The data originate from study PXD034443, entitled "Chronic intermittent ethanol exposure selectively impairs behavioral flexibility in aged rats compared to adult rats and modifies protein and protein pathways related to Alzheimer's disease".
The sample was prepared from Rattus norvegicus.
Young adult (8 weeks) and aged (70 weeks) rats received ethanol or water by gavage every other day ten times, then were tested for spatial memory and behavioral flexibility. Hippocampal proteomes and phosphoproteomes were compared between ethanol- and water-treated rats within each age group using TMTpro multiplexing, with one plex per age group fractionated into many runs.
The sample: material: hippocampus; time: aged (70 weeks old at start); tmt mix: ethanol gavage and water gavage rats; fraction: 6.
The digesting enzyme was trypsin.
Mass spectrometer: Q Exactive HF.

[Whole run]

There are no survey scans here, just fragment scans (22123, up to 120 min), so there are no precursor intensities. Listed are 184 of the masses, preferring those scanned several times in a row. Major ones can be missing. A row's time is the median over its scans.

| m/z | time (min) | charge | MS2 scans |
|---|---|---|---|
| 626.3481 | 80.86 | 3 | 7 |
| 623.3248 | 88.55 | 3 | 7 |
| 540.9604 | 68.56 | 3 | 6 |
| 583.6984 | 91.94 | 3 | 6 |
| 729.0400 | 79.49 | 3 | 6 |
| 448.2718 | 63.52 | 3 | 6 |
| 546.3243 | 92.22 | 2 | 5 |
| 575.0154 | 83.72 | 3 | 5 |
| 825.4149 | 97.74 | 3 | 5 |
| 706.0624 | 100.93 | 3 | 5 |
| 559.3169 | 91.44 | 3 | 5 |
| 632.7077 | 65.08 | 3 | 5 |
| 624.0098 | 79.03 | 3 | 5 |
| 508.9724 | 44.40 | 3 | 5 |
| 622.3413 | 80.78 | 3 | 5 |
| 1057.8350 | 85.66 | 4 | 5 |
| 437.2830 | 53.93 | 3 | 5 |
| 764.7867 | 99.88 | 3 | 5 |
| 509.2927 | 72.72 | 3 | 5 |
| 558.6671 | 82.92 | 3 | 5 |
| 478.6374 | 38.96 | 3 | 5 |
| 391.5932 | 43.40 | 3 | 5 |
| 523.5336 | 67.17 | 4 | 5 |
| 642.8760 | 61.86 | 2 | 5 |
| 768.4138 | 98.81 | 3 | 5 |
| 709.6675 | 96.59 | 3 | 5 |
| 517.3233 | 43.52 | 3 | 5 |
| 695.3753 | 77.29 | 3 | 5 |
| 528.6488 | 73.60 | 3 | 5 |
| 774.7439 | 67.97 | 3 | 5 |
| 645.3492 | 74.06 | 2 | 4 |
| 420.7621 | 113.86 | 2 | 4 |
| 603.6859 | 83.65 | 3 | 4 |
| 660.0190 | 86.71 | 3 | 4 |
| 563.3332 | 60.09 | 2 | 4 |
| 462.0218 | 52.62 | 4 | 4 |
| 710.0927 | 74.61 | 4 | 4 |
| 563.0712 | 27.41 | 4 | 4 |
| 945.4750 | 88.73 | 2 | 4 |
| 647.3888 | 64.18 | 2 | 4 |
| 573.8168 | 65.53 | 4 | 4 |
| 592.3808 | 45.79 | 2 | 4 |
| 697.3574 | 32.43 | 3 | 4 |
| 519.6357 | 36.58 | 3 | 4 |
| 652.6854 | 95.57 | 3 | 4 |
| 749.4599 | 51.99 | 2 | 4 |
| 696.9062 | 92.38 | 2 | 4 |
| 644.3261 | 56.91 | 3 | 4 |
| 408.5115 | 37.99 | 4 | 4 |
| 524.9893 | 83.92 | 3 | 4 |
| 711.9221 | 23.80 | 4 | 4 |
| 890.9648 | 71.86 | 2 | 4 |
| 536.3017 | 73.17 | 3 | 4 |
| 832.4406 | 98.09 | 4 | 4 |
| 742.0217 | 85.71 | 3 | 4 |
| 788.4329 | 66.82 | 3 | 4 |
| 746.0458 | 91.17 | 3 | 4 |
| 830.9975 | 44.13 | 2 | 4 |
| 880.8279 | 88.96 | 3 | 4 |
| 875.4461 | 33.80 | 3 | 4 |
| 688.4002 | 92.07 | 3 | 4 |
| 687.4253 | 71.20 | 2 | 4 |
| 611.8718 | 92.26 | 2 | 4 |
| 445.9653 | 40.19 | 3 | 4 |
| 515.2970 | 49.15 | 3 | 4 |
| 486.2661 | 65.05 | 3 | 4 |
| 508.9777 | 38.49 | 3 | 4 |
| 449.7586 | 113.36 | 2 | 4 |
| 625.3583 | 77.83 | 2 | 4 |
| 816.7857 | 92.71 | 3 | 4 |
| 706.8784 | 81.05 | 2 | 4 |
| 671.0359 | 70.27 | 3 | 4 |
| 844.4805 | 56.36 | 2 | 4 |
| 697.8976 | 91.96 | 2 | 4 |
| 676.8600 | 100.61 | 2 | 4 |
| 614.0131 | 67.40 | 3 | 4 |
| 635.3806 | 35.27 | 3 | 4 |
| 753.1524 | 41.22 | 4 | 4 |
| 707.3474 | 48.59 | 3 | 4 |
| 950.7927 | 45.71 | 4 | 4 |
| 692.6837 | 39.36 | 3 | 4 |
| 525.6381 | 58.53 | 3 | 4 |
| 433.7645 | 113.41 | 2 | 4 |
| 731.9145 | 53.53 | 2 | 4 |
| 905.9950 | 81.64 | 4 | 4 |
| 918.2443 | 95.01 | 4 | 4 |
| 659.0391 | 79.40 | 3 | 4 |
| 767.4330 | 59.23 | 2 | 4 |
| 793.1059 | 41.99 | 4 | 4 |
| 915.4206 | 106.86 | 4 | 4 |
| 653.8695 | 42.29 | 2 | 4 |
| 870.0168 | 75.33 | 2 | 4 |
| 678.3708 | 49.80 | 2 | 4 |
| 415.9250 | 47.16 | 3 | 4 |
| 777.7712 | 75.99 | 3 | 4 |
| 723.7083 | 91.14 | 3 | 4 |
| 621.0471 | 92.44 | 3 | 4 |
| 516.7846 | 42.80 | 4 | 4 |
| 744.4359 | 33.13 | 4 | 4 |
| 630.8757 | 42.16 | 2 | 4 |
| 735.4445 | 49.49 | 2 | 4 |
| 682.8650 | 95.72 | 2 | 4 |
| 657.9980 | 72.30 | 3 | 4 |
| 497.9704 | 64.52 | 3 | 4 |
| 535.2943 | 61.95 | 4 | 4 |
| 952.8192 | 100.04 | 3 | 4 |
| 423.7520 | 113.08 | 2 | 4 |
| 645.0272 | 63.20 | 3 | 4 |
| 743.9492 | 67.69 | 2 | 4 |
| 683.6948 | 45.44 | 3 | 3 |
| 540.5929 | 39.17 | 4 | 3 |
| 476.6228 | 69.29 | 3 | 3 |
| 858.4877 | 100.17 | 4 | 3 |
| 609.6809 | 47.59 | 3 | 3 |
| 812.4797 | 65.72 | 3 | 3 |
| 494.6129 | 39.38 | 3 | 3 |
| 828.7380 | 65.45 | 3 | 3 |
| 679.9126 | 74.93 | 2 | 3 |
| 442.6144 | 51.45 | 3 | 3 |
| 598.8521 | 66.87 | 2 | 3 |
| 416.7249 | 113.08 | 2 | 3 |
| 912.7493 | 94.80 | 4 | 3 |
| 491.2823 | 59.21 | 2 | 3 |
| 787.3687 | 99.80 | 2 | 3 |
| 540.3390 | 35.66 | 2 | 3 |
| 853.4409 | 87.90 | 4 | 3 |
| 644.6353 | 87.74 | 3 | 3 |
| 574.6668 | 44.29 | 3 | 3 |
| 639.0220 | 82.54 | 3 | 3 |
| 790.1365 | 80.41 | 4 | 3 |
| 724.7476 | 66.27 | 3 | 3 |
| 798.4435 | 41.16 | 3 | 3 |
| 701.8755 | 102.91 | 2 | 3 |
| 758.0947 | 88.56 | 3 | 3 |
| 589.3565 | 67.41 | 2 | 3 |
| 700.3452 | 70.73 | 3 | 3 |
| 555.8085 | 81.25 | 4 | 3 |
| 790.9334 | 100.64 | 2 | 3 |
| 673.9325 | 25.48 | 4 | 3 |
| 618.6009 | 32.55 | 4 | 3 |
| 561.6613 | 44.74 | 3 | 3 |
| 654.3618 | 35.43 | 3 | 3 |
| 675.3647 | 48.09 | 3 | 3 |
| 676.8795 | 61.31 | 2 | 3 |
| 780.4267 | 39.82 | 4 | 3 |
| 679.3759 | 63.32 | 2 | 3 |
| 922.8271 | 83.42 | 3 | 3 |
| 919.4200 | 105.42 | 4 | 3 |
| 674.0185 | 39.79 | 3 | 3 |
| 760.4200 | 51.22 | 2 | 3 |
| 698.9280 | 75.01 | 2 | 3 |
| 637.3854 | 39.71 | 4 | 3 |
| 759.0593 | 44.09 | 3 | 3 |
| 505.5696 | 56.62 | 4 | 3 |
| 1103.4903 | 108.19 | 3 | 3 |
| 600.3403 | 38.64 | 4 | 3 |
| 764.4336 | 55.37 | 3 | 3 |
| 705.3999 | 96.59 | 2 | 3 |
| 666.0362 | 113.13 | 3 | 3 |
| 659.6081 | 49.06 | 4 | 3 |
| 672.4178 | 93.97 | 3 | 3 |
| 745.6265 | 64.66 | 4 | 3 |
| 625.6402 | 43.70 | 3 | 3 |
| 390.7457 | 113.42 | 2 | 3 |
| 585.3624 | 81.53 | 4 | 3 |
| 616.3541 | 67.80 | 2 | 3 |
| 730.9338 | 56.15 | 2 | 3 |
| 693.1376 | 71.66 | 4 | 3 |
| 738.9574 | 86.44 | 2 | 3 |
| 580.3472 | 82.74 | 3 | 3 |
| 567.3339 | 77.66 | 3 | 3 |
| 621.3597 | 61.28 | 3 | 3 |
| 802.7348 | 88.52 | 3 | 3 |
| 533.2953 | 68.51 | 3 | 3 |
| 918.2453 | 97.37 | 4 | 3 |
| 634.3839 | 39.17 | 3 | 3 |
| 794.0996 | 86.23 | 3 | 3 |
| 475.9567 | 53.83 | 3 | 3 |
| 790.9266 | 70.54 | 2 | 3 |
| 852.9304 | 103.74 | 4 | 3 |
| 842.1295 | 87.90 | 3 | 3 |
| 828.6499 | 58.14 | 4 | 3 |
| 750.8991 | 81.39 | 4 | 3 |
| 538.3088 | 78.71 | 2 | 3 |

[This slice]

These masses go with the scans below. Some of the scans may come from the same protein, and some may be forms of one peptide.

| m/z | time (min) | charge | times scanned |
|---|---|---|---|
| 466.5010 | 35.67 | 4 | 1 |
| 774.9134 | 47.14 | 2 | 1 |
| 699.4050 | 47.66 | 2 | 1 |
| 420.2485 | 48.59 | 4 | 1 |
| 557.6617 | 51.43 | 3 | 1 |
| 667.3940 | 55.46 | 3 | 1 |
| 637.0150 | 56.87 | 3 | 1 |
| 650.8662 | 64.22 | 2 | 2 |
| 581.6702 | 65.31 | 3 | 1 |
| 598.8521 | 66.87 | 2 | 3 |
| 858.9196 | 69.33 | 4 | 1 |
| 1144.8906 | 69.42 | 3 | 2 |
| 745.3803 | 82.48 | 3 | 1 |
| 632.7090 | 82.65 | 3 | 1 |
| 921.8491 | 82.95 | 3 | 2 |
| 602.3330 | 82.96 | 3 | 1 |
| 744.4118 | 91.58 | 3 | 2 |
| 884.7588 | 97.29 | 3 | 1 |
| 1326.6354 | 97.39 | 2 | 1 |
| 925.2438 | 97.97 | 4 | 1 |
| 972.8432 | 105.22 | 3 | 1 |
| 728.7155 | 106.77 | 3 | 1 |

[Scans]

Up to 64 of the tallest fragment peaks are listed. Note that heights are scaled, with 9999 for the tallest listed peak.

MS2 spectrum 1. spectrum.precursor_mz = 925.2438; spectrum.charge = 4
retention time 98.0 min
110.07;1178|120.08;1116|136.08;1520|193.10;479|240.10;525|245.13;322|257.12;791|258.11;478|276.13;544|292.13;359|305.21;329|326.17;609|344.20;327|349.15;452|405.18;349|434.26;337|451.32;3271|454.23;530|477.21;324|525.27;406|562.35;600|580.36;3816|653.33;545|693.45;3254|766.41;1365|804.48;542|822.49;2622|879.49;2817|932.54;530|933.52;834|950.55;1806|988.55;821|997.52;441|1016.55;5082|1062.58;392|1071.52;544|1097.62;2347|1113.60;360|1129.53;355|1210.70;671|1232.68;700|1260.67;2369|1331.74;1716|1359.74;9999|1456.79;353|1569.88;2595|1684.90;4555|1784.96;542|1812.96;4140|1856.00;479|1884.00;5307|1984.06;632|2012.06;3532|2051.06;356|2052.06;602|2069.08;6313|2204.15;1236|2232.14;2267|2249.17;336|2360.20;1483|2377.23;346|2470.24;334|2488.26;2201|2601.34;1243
Peptide: (tmtpro)-EFANIHPFVPLDQAQGYQQLFQELEK(tmtpro) (near certain)
From: Glycine cleavage system P protein (Gldc, D4A5Q9)
Fragment ions:
mz,ion
110.07,immonium H
120.08,immonium F
136.08,immonium Y
240.10,int. QE-H2O
245.13,int. PF
257.12,int. QQ
258.11,int. QE
276.13,int. FQ
292.13,int. YQ
305.21,cleaved tag
326.17,int. PLD
344.20,int. PFV
349.15,int. QGY
405.18,int. FQE
434.26,b1
451.32,y1
454.23,int. PLDQ
477.21,int. QGYQ
525.27,int. PLDQA
562.35,y2-H2O
580.36,y2
653.33,int. PLDQAQ
693.45,y3
766.41,b4
804.48,y4-H2O
822.49,y4
879.49,b5
932.54,y5-H2O
933.52,y5-NH3
950.55,y5
988.55,a6
997.52,b15-H2O^2+
1016.55,b6
1097.62,y6
1113.60,b7
1210.70,y7
1232.68,a8
1260.67,b8
1331.74,a9
1359.74,b9
1456.79,b10
1569.88,b11
1684.90,b12
1784.96,a13
1812.96,b13
1856.00,a14
1884.00,b14
1984.06,a15
2012.06,b15
2051.06,b16-H2O
2052.06,b16-NH3
2069.08,b16
2204.15,a17
2232.14,b17
2360.20,b18
2470.24,b19-H2O
2488.26,b19
2601.34,b20

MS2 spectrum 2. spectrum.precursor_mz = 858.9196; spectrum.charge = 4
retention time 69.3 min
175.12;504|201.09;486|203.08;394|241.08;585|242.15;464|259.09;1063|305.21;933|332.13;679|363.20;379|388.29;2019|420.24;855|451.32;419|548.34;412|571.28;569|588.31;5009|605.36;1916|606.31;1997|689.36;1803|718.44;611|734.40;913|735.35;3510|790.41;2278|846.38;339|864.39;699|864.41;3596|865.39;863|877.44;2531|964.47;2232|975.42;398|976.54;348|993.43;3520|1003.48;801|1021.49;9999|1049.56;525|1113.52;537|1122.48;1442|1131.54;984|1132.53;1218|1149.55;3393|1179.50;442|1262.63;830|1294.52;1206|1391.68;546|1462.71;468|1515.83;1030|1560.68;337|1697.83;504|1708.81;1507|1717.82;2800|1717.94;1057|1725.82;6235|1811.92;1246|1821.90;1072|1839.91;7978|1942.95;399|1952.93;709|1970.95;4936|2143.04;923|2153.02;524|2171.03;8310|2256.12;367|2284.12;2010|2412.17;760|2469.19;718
Peptide: (tmtpro)-DGEEEEEGDK(tmtpro)IMAELQGSSTTPQTSR (near certain)
From: Enhancer trap locus 4 (Etl4, A0A8I6A455)
Fragment ions:
mz,ion
175.12,y1
201.09,int. AE
203.08,int. MA
241.08,int. EE-H2O
242.15,int. LQ
259.09,int. EE
305.21,cleaved tag
332.13,int. MAE
363.20,y3
420.24,b1
548.34,int. DK(tmtpro)
571.28,y5-NH3
588.31,y5
605.36,int. GDK(tmtpro)
606.31,b3
689.36,y6
718.44,int. GDK(tmtpro)I
734.40,int. EGDK(tmtpro)
735.35,b4
790.41,y7
846.38,b5-H2O
864.39,b5
877.44,y8
964.47,y9
975.42,b6-H2O
993.43,b6
1003.48,y10-H2O
1021.49,y10
1122.48,b7
1131.54,y11-H2O
1132.53,y11-NH3
1149.55,y11
1179.50,b8
1262.63,y12
1294.52,b9
1391.68,y13
1462.71,y14
1708.81,b10-H2O
1811.92,a11
1821.90,b11-H2O
1839.91,b11
1942.95,a12
1952.93,b12-H2O
1970.95,b12
2143.04,a14
2153.02,b14-H2O
2171.03,b14
2256.12,a15
2284.12,b15
2412.17,b16
2469.19,b17

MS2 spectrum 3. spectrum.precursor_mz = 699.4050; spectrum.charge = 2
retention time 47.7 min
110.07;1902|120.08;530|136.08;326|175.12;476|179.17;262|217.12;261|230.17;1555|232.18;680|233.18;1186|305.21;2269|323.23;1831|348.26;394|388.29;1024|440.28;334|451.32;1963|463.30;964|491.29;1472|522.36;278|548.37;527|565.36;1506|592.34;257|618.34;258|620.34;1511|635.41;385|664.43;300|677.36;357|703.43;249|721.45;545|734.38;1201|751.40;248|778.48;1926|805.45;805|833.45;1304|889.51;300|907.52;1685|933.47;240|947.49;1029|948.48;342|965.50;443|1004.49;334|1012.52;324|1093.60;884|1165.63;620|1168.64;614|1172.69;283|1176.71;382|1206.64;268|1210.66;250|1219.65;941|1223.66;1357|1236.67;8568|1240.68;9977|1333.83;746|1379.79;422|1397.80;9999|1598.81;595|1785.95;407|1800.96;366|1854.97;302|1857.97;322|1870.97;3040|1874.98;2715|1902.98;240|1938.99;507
Peptide: (tmtpro)-WEGGVNK(tmtpro) (near certain)
From: Phytanoyl-CoA dioxygenase, peroxisomal (Phyh, P57093)
Fragment ions:
mz,ion
305.21,cleaved tag
451.32,y1
463.30,a1
491.29,b1
565.36,y2
592.34,a2
620.34,b2
664.43,y3
677.36,b3
721.45,y4
734.38,b4
778.48,y5
805.45,a5
833.45,b5
889.51,y6-H2O
907.52,y6
947.49,b6
1397.80,parent

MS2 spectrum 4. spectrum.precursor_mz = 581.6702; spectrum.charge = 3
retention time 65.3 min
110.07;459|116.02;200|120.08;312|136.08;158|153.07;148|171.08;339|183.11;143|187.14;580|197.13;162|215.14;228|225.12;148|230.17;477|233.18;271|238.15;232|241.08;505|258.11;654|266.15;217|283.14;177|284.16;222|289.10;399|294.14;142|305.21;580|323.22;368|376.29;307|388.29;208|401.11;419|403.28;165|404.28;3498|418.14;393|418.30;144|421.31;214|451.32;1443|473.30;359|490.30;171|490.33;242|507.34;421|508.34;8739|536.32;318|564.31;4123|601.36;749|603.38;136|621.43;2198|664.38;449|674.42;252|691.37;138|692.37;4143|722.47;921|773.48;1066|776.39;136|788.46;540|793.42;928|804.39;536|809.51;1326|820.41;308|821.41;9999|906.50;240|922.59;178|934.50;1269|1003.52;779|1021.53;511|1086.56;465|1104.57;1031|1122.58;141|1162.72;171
Peptide: (tmtpro)-VC(cam)QELSTLGK(tmtpro) (near certain)
From: Vitamin D-binding protein (Gc, P04276)
Fragment ions:
mz,ion
187.14,int. TL-CO
197.13,int. TL-H2O
215.14,int. TL
258.11,int. QE
289.10,int. C(cam)Q
305.21,cleaved tag
376.29,a1
404.28,b1
418.14,int. C(cam)QE
451.32,y1
490.33,y2-H2O
508.34,y2
536.32,a2
564.31,b2
621.43,y3
664.38,a3
692.37,b3
722.47,y4
793.42,a4
804.39,b4-NH3
809.51,y5
821.41,b4
906.50,a5
922.59,y6
934.50,b5
1003.52,b6-H2O
1021.53,b6
1104.57,b7-H2O
1122.58,b7

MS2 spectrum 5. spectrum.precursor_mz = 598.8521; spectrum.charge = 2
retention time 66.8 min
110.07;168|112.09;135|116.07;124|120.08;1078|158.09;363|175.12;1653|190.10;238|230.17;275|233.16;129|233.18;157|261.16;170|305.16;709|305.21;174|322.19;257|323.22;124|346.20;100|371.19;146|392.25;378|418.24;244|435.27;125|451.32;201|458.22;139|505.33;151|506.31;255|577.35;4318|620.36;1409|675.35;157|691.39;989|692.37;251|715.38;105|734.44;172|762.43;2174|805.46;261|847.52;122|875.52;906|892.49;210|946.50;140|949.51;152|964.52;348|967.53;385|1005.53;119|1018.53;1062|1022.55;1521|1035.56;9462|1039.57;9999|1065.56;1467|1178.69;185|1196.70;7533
Peptide: (tmtpro)-SIDAALFR (near certain)
From: Proline-rich transmembrane protein 3 (Prrt3, D3ZWQ0)
Fragment ions:
mz,ion
112.09,immonium R-NH3
120.08,immonium F
158.09,y1-NH3
175.12,y1
305.16,y2-NH3
305.21,cleaved tag
322.19,y2
371.19,int. IDAA
392.25,b1
418.24,y3-NH3
435.27,y3
505.33,b2
506.31,y4
577.35,y5
620.36,b3
675.35,y6-NH3
691.39,b4
692.37,y6
734.44,a5
762.43,b5
805.46,y7
847.52,a6
875.52,b6
1196.70,parent

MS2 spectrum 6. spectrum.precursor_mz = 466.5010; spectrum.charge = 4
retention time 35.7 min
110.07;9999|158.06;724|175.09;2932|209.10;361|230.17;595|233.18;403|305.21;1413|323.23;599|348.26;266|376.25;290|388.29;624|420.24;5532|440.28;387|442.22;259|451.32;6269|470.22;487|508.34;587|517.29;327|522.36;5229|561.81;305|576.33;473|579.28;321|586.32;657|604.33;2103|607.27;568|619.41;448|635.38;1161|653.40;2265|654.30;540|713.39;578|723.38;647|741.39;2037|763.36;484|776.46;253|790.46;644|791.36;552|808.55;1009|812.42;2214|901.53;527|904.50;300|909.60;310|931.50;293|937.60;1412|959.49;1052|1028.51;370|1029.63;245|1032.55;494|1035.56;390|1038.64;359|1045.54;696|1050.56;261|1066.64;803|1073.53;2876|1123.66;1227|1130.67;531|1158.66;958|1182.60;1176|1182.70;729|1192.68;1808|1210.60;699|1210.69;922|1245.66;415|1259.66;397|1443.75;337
Peptide: (tmtpro)-DPSHAFNHMAK(tmtpro) (near certain)
From: Enhancer trap locus 4 (Etl4, A0A8I6A455)
Fragment ions:
mz,ion
110.07,immonium H
209.10,int. HA
305.21,cleaved tag
420.24,b1
451.32,y1
470.22,int. HAFN
517.29,b2
522.36,y2
561.81,y7^2+
576.33,a3
586.32,b3-H2O
604.33,b3
635.38,y3-H2O
653.40,y3
654.30,int. PSHAFN
713.39,a4
723.38,b4-H2O
741.39,b4
790.46,y4
812.42,b5
904.50,y5
931.50,a6
959.49,b6
1045.54,a7
1073.53,b7
1182.60,a8
1210.60,b8
1259.66,y8
1443.75,y10

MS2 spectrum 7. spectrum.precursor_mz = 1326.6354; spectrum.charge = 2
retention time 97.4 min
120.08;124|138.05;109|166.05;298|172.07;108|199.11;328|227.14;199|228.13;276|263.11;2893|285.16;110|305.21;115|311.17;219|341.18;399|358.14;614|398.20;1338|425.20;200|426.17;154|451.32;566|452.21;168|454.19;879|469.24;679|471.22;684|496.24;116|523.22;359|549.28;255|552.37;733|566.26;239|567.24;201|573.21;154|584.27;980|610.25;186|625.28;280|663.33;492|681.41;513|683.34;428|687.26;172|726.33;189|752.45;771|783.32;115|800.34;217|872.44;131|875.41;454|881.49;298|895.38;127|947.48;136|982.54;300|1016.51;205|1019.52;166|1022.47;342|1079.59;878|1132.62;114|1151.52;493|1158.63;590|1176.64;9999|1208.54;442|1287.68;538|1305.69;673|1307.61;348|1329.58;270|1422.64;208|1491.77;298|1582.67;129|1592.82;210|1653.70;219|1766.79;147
Peptide: (ac)-ALNGADVDDFTWEPPTEAETK(tmtpro) (near certain)
From: Mammary tumor virus receptor 2, isoform CRA_a (Znrd2, A6HZ96)
Fragment ions:
mz,ion
120.08,immonium F
172.07,int. NG
199.11,int. PT
227.14,b2
228.13,int. LN
285.16,int. LNG
305.21,cleaved tag
341.18,b3
358.14,int. NGAD
398.20,b4
425.20,int. EPPT
451.32,y1
452.21,b5-NH3
469.24,b5
496.24,int. PPTEA
552.37,y2
566.26,b6-H2O
567.24,b6-NH3
584.27,b6
625.28,int. PPTEAE
681.41,y3
683.34,b7
752.45,y4
881.49,y5
895.38,b9-H2O
982.54,y6
1079.59,y7
1158.63,y8-H2O
1176.64,y8
1287.68,y9-H2O
1305.69,y9
1329.58,b12-H2O
1491.77,y10
1592.82,y11
1653.70,b15-NH3

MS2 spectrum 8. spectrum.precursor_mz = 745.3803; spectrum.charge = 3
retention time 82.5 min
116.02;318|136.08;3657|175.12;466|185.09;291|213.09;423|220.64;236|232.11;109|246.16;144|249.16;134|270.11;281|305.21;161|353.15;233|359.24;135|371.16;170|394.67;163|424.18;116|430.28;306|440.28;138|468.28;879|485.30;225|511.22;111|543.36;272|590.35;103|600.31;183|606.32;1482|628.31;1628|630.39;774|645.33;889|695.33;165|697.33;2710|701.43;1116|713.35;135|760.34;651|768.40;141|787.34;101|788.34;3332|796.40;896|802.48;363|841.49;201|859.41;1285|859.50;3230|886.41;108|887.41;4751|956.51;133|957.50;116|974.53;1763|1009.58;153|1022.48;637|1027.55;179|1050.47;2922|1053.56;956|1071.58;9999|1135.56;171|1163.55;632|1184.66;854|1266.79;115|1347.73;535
Peptide: (tmtpro)-YC(cam)C(cam)VYLPDGTASLALAR (near certain)
From: Regulator of G-protein signaling 14 (Rgs14, O08773)
Fragment ions:
mz,ion
136.08,immonium Y
175.12,y1
185.09,int. PD-CO
213.09,int. PD
246.16,y2
270.11,int. PDG
305.21,cleaved tag
359.24,y3
371.16,int. PDGT
430.28,y4
440.28,a1
468.28,b1
543.36,y5
600.31,a2
628.31,b2
630.39,y6
701.43,y7
760.34,a3
788.34,b3
802.48,y8
841.49,y9-H2O
859.41,a4
859.50,y9
887.41,b4
956.51,y10-H2O
957.50,y10-NH3
974.53,y10
1022.48,a5
1050.47,b5
1053.56,y11-H2O
1071.58,y11
1135.56,a6
1163.55,b6
1184.66,y12
1347.73,y13

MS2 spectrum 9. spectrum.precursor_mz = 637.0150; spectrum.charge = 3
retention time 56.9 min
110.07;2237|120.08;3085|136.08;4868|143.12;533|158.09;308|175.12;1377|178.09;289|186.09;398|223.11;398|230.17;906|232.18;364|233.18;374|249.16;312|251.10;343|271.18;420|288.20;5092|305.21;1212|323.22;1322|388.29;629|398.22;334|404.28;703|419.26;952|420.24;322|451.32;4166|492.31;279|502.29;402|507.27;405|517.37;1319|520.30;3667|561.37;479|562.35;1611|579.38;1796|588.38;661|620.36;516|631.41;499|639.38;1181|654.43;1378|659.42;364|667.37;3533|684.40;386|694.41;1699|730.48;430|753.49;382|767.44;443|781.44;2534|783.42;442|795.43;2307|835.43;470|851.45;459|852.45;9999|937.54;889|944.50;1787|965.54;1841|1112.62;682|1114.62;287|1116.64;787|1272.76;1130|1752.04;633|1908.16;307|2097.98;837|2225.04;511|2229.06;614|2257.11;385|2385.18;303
Peptide: (tmtpro)-NTFQGIYSDQK(tmtpro) (near certain)
From: ubiquitinyl hydrolase 1 (Usp24, A0A8I6A2B7)
Fragment ions:
mz,ion
120.08,immonium F
136.08,immonium Y
158.09,int. QG-CO
186.09,int. QG
223.11,int. YS-CO
251.10,int. YS
305.21,cleaved tag
419.26,b1
451.32,y1
492.31,a2
502.29,b2-H2O
520.30,b2
561.37,y2-H2O
562.35,y2-NH3
579.38,y2
639.38,a3
667.37,b3
694.41,y3
767.44,a4
781.44,y4
795.43,b4
835.43,b5-NH3
852.45,b5
937.54,a6
944.50,y5
965.54,b6

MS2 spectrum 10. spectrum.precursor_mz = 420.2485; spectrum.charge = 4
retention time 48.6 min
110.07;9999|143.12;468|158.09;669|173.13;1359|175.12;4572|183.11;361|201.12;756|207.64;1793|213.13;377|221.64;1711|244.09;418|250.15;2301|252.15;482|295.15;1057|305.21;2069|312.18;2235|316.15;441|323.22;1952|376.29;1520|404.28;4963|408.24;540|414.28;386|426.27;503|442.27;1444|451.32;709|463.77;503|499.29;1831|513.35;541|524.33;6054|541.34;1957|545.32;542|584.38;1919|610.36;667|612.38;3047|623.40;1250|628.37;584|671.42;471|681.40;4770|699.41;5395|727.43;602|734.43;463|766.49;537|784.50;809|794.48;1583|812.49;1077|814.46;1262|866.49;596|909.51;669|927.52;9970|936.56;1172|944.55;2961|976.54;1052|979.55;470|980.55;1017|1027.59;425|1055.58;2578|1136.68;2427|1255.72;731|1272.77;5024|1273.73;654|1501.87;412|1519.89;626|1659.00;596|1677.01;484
Peptide: (tmtpro)-HGLSLDQVVLHR (near certain)
From: Regulator of G-protein signaling 14 (Rgs14, O08773)
Fragment ions:
mz,ion
110.07,immonium H
158.09,y1-NH3
173.13,int. LS-CO
175.12,y1
183.11,int. LS-H2O
201.12,int. LS
213.13,y3^2+
221.64,b1^2+
244.09,int. DQ
250.15,b2^2+
295.15,y2-NH3
305.21,cleaved tag
312.18,y2
316.15,int. SLD
408.24,y3-NH3
414.28,a1
442.27,b1
499.29,b2
524.33,y4
584.38,a3
612.38,b3
623.40,y5
671.42,a4
681.40,b4-H2O
699.41,b4
734.43,y6-NH3
784.50,a5
794.48,b5-H2O
812.49,b5
866.49,y7
909.51,b6-H2O
927.52,b6
1027.59,a7
1055.58,b7

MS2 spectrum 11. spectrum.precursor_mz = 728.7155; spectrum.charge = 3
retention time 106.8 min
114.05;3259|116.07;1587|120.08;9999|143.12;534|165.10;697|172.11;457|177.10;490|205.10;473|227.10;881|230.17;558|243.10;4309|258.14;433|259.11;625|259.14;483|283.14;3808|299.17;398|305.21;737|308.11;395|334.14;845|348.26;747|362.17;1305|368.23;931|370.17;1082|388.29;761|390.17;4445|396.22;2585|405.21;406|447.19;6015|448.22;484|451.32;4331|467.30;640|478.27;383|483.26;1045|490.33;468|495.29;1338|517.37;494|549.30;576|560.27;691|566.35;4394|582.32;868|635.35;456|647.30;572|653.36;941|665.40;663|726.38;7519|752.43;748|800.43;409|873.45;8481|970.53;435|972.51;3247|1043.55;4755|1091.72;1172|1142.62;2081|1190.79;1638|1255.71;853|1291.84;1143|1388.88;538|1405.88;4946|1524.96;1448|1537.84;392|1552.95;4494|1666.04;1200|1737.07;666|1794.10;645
Peptide: (ac)-AEFGISPGQLVAVFC(cam)DK(tmtpro) (near certain)
From: Anamorsin (Ciapin1, Q5XID1)
Fragment ions:
mz,ion
114.05,b1
120.08,immonium F
177.10,int. FG-CO
205.10,int. FG
243.10,b2
258.14,int. GIS
283.14,int. PGQ
305.21,cleaved tag
308.11,int. FC(cam)
334.14,int. EFG
362.17,a3
370.17,int. SPGQ
390.17,b3
396.22,int. PGQL
405.21,int. FGIS
447.19,b4
451.32,y1
495.29,int. PGQLV
560.27,b5
566.35,y2
647.30,b6
726.38,y3
873.45,y4
972.51,y5
1043.55,y6
1142.62,y7
1255.71,y8
1537.84,y11

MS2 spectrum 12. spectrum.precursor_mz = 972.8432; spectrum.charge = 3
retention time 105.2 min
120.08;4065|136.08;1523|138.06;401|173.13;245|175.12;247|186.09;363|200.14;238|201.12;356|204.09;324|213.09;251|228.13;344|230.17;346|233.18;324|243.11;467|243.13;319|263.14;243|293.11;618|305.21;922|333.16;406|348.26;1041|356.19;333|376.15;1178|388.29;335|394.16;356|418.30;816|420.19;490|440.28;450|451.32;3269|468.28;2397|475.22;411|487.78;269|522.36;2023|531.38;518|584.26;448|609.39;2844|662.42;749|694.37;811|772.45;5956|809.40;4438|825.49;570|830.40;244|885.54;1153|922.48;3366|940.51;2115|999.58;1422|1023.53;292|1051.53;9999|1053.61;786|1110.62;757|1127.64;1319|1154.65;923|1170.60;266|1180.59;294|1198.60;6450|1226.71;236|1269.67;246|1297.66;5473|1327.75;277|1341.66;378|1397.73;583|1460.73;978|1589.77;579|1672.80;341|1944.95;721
Peptide: (tmtpro)-YPEDLEFVYETVQNIYSAK(tmtpro) (near certain)
From: F-box only protein 21 (Predicted) (Fbxo21, A6J1M6)
Fragment ions:
mz,ion
120.08,immonium F
136.08,immonium Y
173.13,int. TV-CO
200.14,int. VQ-CO
201.12,int. TV
228.13,int. VQ
243.11,int. QN
243.13,int. LE
263.14,int. VY
293.11,int. YE
305.21,cleaved tag
356.19,int. QNI
376.15,int. YET-H2O
394.16,int. YET
440.28,a1
451.32,y1
468.28,b1
522.36,y2
584.26,int. PEDLE
609.39,y3
694.37,b3
772.45,y4
809.40,b4
885.54,y5
922.48,b5
999.58,y6
1023.53,a6
1051.53,b6
1110.62,y7-NH3
1127.64,y7
1170.60,a7
1180.59,b7-H2O
1198.60,b7
1226.71,y8
1269.67,a8
1297.66,b8
1327.75,y9
1460.73,b9
1589.77,b10
1672.80,b11-H2O

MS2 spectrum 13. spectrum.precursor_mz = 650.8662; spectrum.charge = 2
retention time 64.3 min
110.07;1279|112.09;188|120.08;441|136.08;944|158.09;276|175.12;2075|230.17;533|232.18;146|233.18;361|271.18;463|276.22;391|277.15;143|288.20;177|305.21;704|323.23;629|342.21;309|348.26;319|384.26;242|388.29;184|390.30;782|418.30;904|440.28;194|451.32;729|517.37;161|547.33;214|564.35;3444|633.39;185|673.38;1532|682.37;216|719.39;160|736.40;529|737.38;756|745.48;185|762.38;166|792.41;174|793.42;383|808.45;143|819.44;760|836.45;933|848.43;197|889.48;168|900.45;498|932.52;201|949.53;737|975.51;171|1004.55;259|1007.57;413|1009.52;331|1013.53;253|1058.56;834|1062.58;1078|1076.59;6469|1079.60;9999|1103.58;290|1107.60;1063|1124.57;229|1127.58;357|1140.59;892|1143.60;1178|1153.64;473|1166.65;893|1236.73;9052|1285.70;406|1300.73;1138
Peptide: (tmtpro)-LM(ox)GDYLLR (near certain)
From: Mammary tumor virus receptor 2, isoform CRA_a (Znrd2, A6HZ96)
Fragment ions:
mz,ion
112.09,immonium R-NH3
136.08,immonium Y
158.09,y1-NH3
175.12,y1
271.18,y2-NH3
288.20,y2
305.21,cleaved tag
384.26,y3-NH3
390.30,a1
418.30,b1
547.33,b2-H2O
564.35,y4
673.38,b4-CH4SO
736.40,y6
737.38,b4
819.44,y7-CH4SO
836.45,b5-CH4SO
900.45,b5
949.53,b6-CH4SO
1013.53,b6
1300.73,parent

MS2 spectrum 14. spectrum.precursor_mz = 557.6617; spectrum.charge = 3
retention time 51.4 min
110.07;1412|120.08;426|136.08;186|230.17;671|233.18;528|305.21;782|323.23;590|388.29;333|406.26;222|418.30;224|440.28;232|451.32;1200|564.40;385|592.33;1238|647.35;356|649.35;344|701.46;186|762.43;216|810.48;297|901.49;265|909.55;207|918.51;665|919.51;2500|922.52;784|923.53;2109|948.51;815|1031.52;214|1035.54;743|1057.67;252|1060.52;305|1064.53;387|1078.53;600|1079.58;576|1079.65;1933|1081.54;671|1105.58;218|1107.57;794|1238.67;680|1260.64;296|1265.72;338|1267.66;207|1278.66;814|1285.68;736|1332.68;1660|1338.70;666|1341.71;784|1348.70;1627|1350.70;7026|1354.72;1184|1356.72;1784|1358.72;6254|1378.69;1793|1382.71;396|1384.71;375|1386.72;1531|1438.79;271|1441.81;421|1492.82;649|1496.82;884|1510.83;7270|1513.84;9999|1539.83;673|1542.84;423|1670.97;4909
Peptide: unidentified

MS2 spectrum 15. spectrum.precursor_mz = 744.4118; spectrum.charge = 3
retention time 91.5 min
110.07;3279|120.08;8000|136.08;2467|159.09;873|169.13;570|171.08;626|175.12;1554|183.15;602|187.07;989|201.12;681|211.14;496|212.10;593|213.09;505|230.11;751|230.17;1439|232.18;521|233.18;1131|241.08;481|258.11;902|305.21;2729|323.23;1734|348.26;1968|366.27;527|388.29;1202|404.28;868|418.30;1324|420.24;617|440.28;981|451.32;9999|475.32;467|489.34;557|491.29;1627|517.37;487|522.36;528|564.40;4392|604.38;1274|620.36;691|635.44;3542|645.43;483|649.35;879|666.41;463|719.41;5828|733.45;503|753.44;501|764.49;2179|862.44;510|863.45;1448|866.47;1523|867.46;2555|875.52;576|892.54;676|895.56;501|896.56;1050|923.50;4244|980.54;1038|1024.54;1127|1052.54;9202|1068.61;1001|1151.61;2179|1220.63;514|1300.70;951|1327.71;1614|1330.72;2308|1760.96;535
Peptide: (tmtpro)-WLDFGEVSTQEALK(tmtpro) (near certain)
From: Abasic site processing protein HMCES (Hmces, Q5XIJ1)
Fragment ions:
mz,ion
120.08,immonium F
159.09,immonium W
187.07,int. GE
212.10,int. TQ-H2O
230.11,int. TQ
258.11,int. QE
305.21,cleaved tag
451.32,y1
491.29,b1
564.40,y2
604.38,b2
635.44,y3
719.41,b3
764.49,y4
866.47,b4
875.52,y5-NH3
892.54,y5
923.50,b5
1024.54,a6
1052.54,b6
1151.61,b7
1220.63,b8-H2O

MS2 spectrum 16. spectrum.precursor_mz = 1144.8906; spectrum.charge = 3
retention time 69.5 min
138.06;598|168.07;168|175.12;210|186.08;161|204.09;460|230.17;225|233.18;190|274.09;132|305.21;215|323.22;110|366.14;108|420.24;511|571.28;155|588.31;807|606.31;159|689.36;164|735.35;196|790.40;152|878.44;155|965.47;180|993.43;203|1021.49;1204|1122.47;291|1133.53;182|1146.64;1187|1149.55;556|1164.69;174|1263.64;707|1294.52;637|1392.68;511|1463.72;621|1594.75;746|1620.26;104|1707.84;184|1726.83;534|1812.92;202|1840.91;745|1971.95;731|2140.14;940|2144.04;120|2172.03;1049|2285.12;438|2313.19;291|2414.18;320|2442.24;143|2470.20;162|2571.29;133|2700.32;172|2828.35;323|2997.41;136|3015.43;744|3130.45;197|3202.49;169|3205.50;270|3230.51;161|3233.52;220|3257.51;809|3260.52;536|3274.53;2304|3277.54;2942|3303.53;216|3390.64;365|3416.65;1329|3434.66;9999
The same neutral mass as scan 2, at another charge and at about the same time. The peaks in common include that scan's b7, b9, y1, y5, y6, y7, y10 and y11.
Peptide: (tmtpro)-DGEEEEEGDK(tmtpro)IMAELQGSSTTPQTSR (near certain)
From: Enhancer trap locus 4 (Etl4, A0A8I6A455)
Fragment ions:
mz,ion
175.12,y1
305.21,cleaved tag
420.24,b1
571.28,y5-NH3
588.31,y5
606.31,b3
689.36,y6
735.35,b4
790.40,y7
993.43,b6
1021.49,y10
1122.47,b7
1149.55,y11
1294.52,b9
1726.83,b10

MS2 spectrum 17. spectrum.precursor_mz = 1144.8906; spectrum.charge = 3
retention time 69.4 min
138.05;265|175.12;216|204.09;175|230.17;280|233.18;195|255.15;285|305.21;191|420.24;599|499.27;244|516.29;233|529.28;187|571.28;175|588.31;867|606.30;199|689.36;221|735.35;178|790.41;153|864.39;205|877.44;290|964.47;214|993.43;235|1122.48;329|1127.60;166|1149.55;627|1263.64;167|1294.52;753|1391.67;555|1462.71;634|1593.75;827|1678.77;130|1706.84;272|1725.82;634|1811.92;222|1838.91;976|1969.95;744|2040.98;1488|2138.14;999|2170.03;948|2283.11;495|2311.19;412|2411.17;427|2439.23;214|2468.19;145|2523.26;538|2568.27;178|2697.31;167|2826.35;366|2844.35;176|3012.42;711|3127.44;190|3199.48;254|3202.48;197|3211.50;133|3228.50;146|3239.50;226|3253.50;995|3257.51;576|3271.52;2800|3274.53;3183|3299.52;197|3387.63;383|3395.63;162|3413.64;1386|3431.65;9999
The same precursor as scan 16 and at about the same time. Recurring here: that scan's b6, b7, b9, y1, y5, y6, y7 and y11.
Peptide: (tmtpro)-DGEEEEEGDK(tmtpro)IMAELQGSSTTPQTSR (near certain)
From: Enhancer trap locus 4 (Etl4, A0A8I6A455)
Fragment ions:
mz,ion
175.12,y1
305.21,cleaved tag
420.24,b1
571.28,y5-NH3
588.31,y5
606.30,b3
689.36,y6
735.35,b4
790.41,y7
864.39,b5
877.44,y8
964.47,y9
993.43,b6
1122.48,b7
1149.55,y11
1294.52,b9
1391.67,y13
1462.71,y14
1593.75,y15
1706.84,y16
2311.19,y19

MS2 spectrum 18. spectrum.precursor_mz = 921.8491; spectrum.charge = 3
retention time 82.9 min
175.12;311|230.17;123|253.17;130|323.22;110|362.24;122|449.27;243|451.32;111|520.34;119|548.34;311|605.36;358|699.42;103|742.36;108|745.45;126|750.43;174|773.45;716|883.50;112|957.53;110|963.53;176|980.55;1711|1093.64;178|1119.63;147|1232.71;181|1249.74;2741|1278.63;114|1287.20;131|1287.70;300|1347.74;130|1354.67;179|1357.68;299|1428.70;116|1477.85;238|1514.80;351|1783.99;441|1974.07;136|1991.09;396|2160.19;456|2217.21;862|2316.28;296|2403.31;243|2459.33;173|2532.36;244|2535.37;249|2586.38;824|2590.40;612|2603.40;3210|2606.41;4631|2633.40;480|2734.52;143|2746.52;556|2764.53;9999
Peptide: (tmtpro)-GSVGPAPSLSELDLRPPSPINLSR (near certain)
From: Proline-rich transmembrane protein 3 (Prrt3, D3ZWQ0)
Fragment ions:
mz,ion
175.12,y1
362.24,b1
449.27,b2
520.34,a3
548.34,b3
605.36,b4
699.42,y6
745.45,a6
773.45,b6
883.50,y8
957.53,b8
963.53,y9-NH3
980.55,y9
1119.63,y10-NH3
1232.71,y11-NH3
1249.74,y11
1347.74,y12-NH3
1477.85,y13
1514.80,b13
1783.99,b15
1974.07,y18-NH3
1991.09,y18

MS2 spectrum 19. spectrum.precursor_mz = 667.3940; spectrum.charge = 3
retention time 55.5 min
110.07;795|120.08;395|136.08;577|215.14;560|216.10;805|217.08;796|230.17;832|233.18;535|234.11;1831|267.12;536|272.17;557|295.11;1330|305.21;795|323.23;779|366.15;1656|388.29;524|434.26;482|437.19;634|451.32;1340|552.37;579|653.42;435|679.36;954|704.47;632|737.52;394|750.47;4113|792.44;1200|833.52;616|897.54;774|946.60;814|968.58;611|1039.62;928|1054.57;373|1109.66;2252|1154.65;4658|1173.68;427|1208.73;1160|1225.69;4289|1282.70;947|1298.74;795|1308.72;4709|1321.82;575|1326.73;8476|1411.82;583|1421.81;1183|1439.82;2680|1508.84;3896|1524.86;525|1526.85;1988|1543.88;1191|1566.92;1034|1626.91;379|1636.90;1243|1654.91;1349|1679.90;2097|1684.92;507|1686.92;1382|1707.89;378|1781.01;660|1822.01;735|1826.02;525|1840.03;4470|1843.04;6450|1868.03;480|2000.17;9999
Peptide: (tmtpro)-ESGTLVYIEK(tmtpro)PR (very likely)
From: Enhancer trap locus 4 (Etl4, A0A8I6A455)
Fragment ions:
mz,ion
136.08,immonium Y
272.17,y2
305.21,cleaved tag
434.26,b1
679.36,b4
704.47,y3
792.44,b5
833.52,y4
946.60,y5
1054.57,b7
1109.66,y6
1208.73,y7
1321.82,y8
1566.92,y11
2000.17,parent

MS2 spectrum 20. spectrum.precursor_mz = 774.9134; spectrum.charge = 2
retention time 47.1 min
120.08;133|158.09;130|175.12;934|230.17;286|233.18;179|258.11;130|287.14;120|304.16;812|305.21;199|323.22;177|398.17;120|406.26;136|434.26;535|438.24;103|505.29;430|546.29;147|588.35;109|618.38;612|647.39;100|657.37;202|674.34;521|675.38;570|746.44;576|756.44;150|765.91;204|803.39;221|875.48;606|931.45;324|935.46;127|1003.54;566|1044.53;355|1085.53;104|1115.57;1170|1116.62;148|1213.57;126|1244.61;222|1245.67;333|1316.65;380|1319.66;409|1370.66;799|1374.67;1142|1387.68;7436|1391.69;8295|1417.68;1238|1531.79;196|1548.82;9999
Peptide: (tmtpro)-EALQEQLEER (near certain)
From: Golgin subfamily A member 4 (Golga4, Q5U4E6)
Fragment ions:
mz,ion
158.09,y1-NH3
175.12,y1
287.14,y2-NH3
304.16,y2
305.21,cleaved tag
406.26,a1
434.26,b1
505.29,b2
546.29,y4
618.38,b3
674.34,y5
746.44,b4
765.91,parent-H2O^2+
803.39,y6
875.48,b5
931.45,y7
1003.54,b6
1044.53,y8
1115.57,y9
1116.62,b7
1245.67,b8
1548.82,parent

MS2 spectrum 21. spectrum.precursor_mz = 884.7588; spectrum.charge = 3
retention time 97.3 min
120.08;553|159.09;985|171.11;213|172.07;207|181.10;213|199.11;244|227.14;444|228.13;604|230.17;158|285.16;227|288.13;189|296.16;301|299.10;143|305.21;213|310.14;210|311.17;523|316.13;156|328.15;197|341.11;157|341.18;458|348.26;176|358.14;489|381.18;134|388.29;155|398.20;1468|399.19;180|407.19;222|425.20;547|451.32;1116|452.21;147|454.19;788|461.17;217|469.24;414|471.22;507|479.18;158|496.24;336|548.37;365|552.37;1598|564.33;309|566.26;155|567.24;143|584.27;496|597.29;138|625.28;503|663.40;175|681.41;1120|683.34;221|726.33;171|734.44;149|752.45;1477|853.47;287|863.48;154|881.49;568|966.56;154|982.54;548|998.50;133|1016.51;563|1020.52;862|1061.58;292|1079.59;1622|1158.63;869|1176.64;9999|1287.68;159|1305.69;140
The same neutral mass as scan 7, at another charge and at about the same time. Recurring here: that scan's y2, y3, y4, y5, y6, y7, y8 and y9.
Peptide: (ac)-ALNGADVDDFTWEPPTEAETK(tmtpro) (near certain)
From: Mammary tumor virus receptor 2, isoform CRA_a (Znrd2, A6HZ96)
Fragment ions:
mz,ion
120.08,immonium F
159.09,immonium W
171.11,int. PT-CO
172.07,int. NG
181.10,int. PT-H2O
199.11,int. PT
227.14,b2
228.13,int. LN
285.16,int. LNG
288.13,int. TW
296.16,int. PPT
305.21,cleaved tag
310.14,int. PTE-H2O
316.13,int. WE
328.15,int. PTE
341.18,b3
358.14,int. NGAD
381.18,b4-NH3
398.20,b4
399.19,int. PTEA
425.20,int. EPPT
451.32,y1
452.21,b5-NH3
469.24,b5
479.18,int. DDFT
496.24,int. PPTEA
552.37,y2
566.26,b6-H2O
567.24,b6-NH3
584.27,b6
625.28,int. PPTEAE
663.40,y3-H2O
681.41,y3
683.34,b7
734.44,y4-H2O
752.45,y4
863.48,y5-H2O
881.49,y5
982.54,y6
1061.58,y7-H2O
1079.59,y7
1158.63,y8-H2O
1176.64,y8
1287.68,y9-H2O
1305.69,y9

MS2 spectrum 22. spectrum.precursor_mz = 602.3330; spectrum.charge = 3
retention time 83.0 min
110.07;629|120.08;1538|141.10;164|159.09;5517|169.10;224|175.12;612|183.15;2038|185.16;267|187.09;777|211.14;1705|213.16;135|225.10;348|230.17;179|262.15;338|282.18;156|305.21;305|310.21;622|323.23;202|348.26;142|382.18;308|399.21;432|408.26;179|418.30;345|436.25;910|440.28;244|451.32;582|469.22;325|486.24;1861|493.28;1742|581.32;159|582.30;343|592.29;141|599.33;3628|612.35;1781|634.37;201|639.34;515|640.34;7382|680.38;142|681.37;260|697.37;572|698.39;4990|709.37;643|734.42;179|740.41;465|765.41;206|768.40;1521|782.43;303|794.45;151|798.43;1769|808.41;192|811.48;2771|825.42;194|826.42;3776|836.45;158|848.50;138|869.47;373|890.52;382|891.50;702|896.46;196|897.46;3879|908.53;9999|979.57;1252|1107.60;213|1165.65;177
Peptide: (tmtpro)-MGFWAPLVLSHSR (near certain)
From: Charged multivesicular body protein 7 (Chmp7, D4A7H9)
Fragment ions:
mz,ion
110.07,immonium H
120.08,immonium F
141.10,int. AP-CO
159.09,immonium W
169.10,int. AP
175.12,y1
183.15,int. PL-CO
185.16,int. LV-CO
211.14,int. PL
213.16,int. LV
225.10,int. SH
262.15,y2
282.18,int. APL
305.21,cleaved tag
310.21,int. PLV
382.18,y3-NH3
399.21,y3
408.26,a1
436.25,b1
469.22,y4-NH3
486.24,y4
493.28,b2
581.32,y5-H2O
582.30,y5-NH3
599.33,y5
612.35,a3
640.34,b3
680.38,y6-H2O
681.37,y6-NH3
698.39,y6
794.45,y7-NH3
798.43,a4
808.41,b4-H2O
811.48,y7
826.42,b4
869.47,a5
890.52,y8-H2O
891.50,y8-NH3
897.46,b5
908.53,y8
979.57,y9
1107.60,b7
1165.65,y10

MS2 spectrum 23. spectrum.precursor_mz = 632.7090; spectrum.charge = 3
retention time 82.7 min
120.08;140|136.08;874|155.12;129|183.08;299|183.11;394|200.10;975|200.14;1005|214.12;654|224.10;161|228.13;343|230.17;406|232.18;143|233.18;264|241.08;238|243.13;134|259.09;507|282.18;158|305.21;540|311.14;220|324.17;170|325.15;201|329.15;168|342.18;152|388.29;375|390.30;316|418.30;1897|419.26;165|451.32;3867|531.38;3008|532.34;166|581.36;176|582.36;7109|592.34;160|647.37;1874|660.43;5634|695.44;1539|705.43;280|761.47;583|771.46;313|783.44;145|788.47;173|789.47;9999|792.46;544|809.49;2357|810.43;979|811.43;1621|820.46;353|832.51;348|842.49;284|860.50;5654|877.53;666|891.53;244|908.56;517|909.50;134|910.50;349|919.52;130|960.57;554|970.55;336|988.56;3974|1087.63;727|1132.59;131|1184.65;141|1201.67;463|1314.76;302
Peptide: (tmtpro)-LLEEAQVNIMK(tmtpro) (near certain)
From: Enhancer trap locus 4 (Etl4, A0A8I6A455)
Fragment ions:
mz,ion
200.10,int. AQ
200.14,int. QV-CO
214.12,int. VN
228.13,int. QV
241.08,int. EE-H2O
243.13,int. LE
259.09,int. EE
305.21,cleaved tag
311.14,int. EAQ-H2O
329.15,int. EAQ
342.18,int. QVN
390.30,a1
418.30,b1
451.32,y1
531.38,b2
582.36,y2
660.43,b3
695.44,y3
761.47,a4
771.46,b4-H2O
789.47,b4
792.46,y4-NH3
809.49,y4
832.51,a5
842.49,b5-H2O
860.50,b5
891.53,y5-NH3
908.56,y5
960.57,a6
970.55,b6-H2O
988.56,b6
1087.63,b7
1184.65,b8-NH3
1201.67,b8
1314.76,b9

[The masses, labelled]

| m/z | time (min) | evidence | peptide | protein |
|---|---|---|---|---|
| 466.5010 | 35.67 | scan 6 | (tmtpro)-DPSHAFNHMAK(tmtpro) | Etl4 |
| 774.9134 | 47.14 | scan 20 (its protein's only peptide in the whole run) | (tmtpro)-EALQEQLEER | Golga4 (rests on one peptide) |
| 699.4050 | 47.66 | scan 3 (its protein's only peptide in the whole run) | (tmtpro)-WEGGVNK(tmtpro) | Phyh (rests on one peptide) |
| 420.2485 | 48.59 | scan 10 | (tmtpro)-HGLSLDQVVLHR | Rgs14 |
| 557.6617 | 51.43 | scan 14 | unassigned | - |
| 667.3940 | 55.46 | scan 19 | (tmtpro)-ESGTLVYIEK(tmtpro)PR | Etl4 |
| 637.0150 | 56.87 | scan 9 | (tmtpro)-NTFQGIYSDQK(tmtpro) | Usp24 |
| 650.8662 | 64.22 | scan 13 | (tmtpro)-LM(ox)GDYLLR | Znrd2 |
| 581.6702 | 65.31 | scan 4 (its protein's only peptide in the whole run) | (tmtpro)-VC(cam)QELSTLGK(tmtpro) | Gc (rests on one peptide) |
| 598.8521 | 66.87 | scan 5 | (tmtpro)-SIDAALFR | Prrt3 |
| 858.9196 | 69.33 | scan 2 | (tmtpro)-DGEEEEEGDK(tmtpro)IMAELQGSSTTPQTSR | Etl4 |
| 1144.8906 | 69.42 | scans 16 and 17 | (tmtpro)-DGEEEEEGDK(tmtpro)IMAELQGSSTTPQTSR | Etl4 |
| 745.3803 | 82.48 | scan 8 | (tmtpro)-YC(cam)C(cam)VYLPDGTASLALAR | Rgs14 |
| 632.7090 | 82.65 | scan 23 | (tmtpro)-LLEEAQVNIMK(tmtpro) | Etl4 |
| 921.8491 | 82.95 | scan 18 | (tmtpro)-GSVGPAPSLSELDLRPPSPINLSR | Prrt3 |
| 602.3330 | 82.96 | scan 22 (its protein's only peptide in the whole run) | (tmtpro)-MGFWAPLVLSHSR | Chmp7 (rests on one peptide) |
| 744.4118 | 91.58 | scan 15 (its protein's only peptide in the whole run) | (tmtpro)-WLDFGEVSTQEALK(tmtpro) | Hmces (rests on one peptide) |
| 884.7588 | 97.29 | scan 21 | (ac)-ALNGADVDDFTWEPPTEAETK(tmtpro) | Znrd2 |
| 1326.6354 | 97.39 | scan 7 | (ac)-ALNGADVDDFTWEPPTEAETK(tmtpro) | Znrd2 |
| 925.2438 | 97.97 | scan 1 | (tmtpro)-EFANIHPFVPLDQAQGYQQLFQELEK(tmtpro) | Gldc |
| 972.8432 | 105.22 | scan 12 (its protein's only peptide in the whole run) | (tmtpro)-YPEDLEFVYETVQNIYSAK(tmtpro) | Fbxo21 (rests on one peptide) |
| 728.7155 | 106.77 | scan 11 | (ac)-AEFGISPGQLVAVFC(cam)DK(tmtpro) | Ciapin1 |

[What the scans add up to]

- Scans 2, 6, 16, 17, 19 and 23: 4 peptides of Enhancer trap locus 4 (Etl4, A0A8I6A455). These scans cover residues 265-275, 514-525, 992-1002 and 1124-1149 of its 1345 residues.
- Scans 5 and 18: 2 peptides of Proline-rich transmembrane protein 3 (Prrt3, D3ZWQ0). These scans cover residues 787-818 of its 978 residues.
- Scans 7, 13 and 21: 2 peptides of Mammary tumor virus receptor 2, isoform CRA_a (Znrd2, A6HZ96). These scans cover residues 2-22 and 37-44 of its 199 residues.
- Scans 8 and 10: 2 peptides of Regulator of G-protein signaling 14 (Rgs14, O08773). These scans cover residues 301-317 and 406-417 of its 544 residues.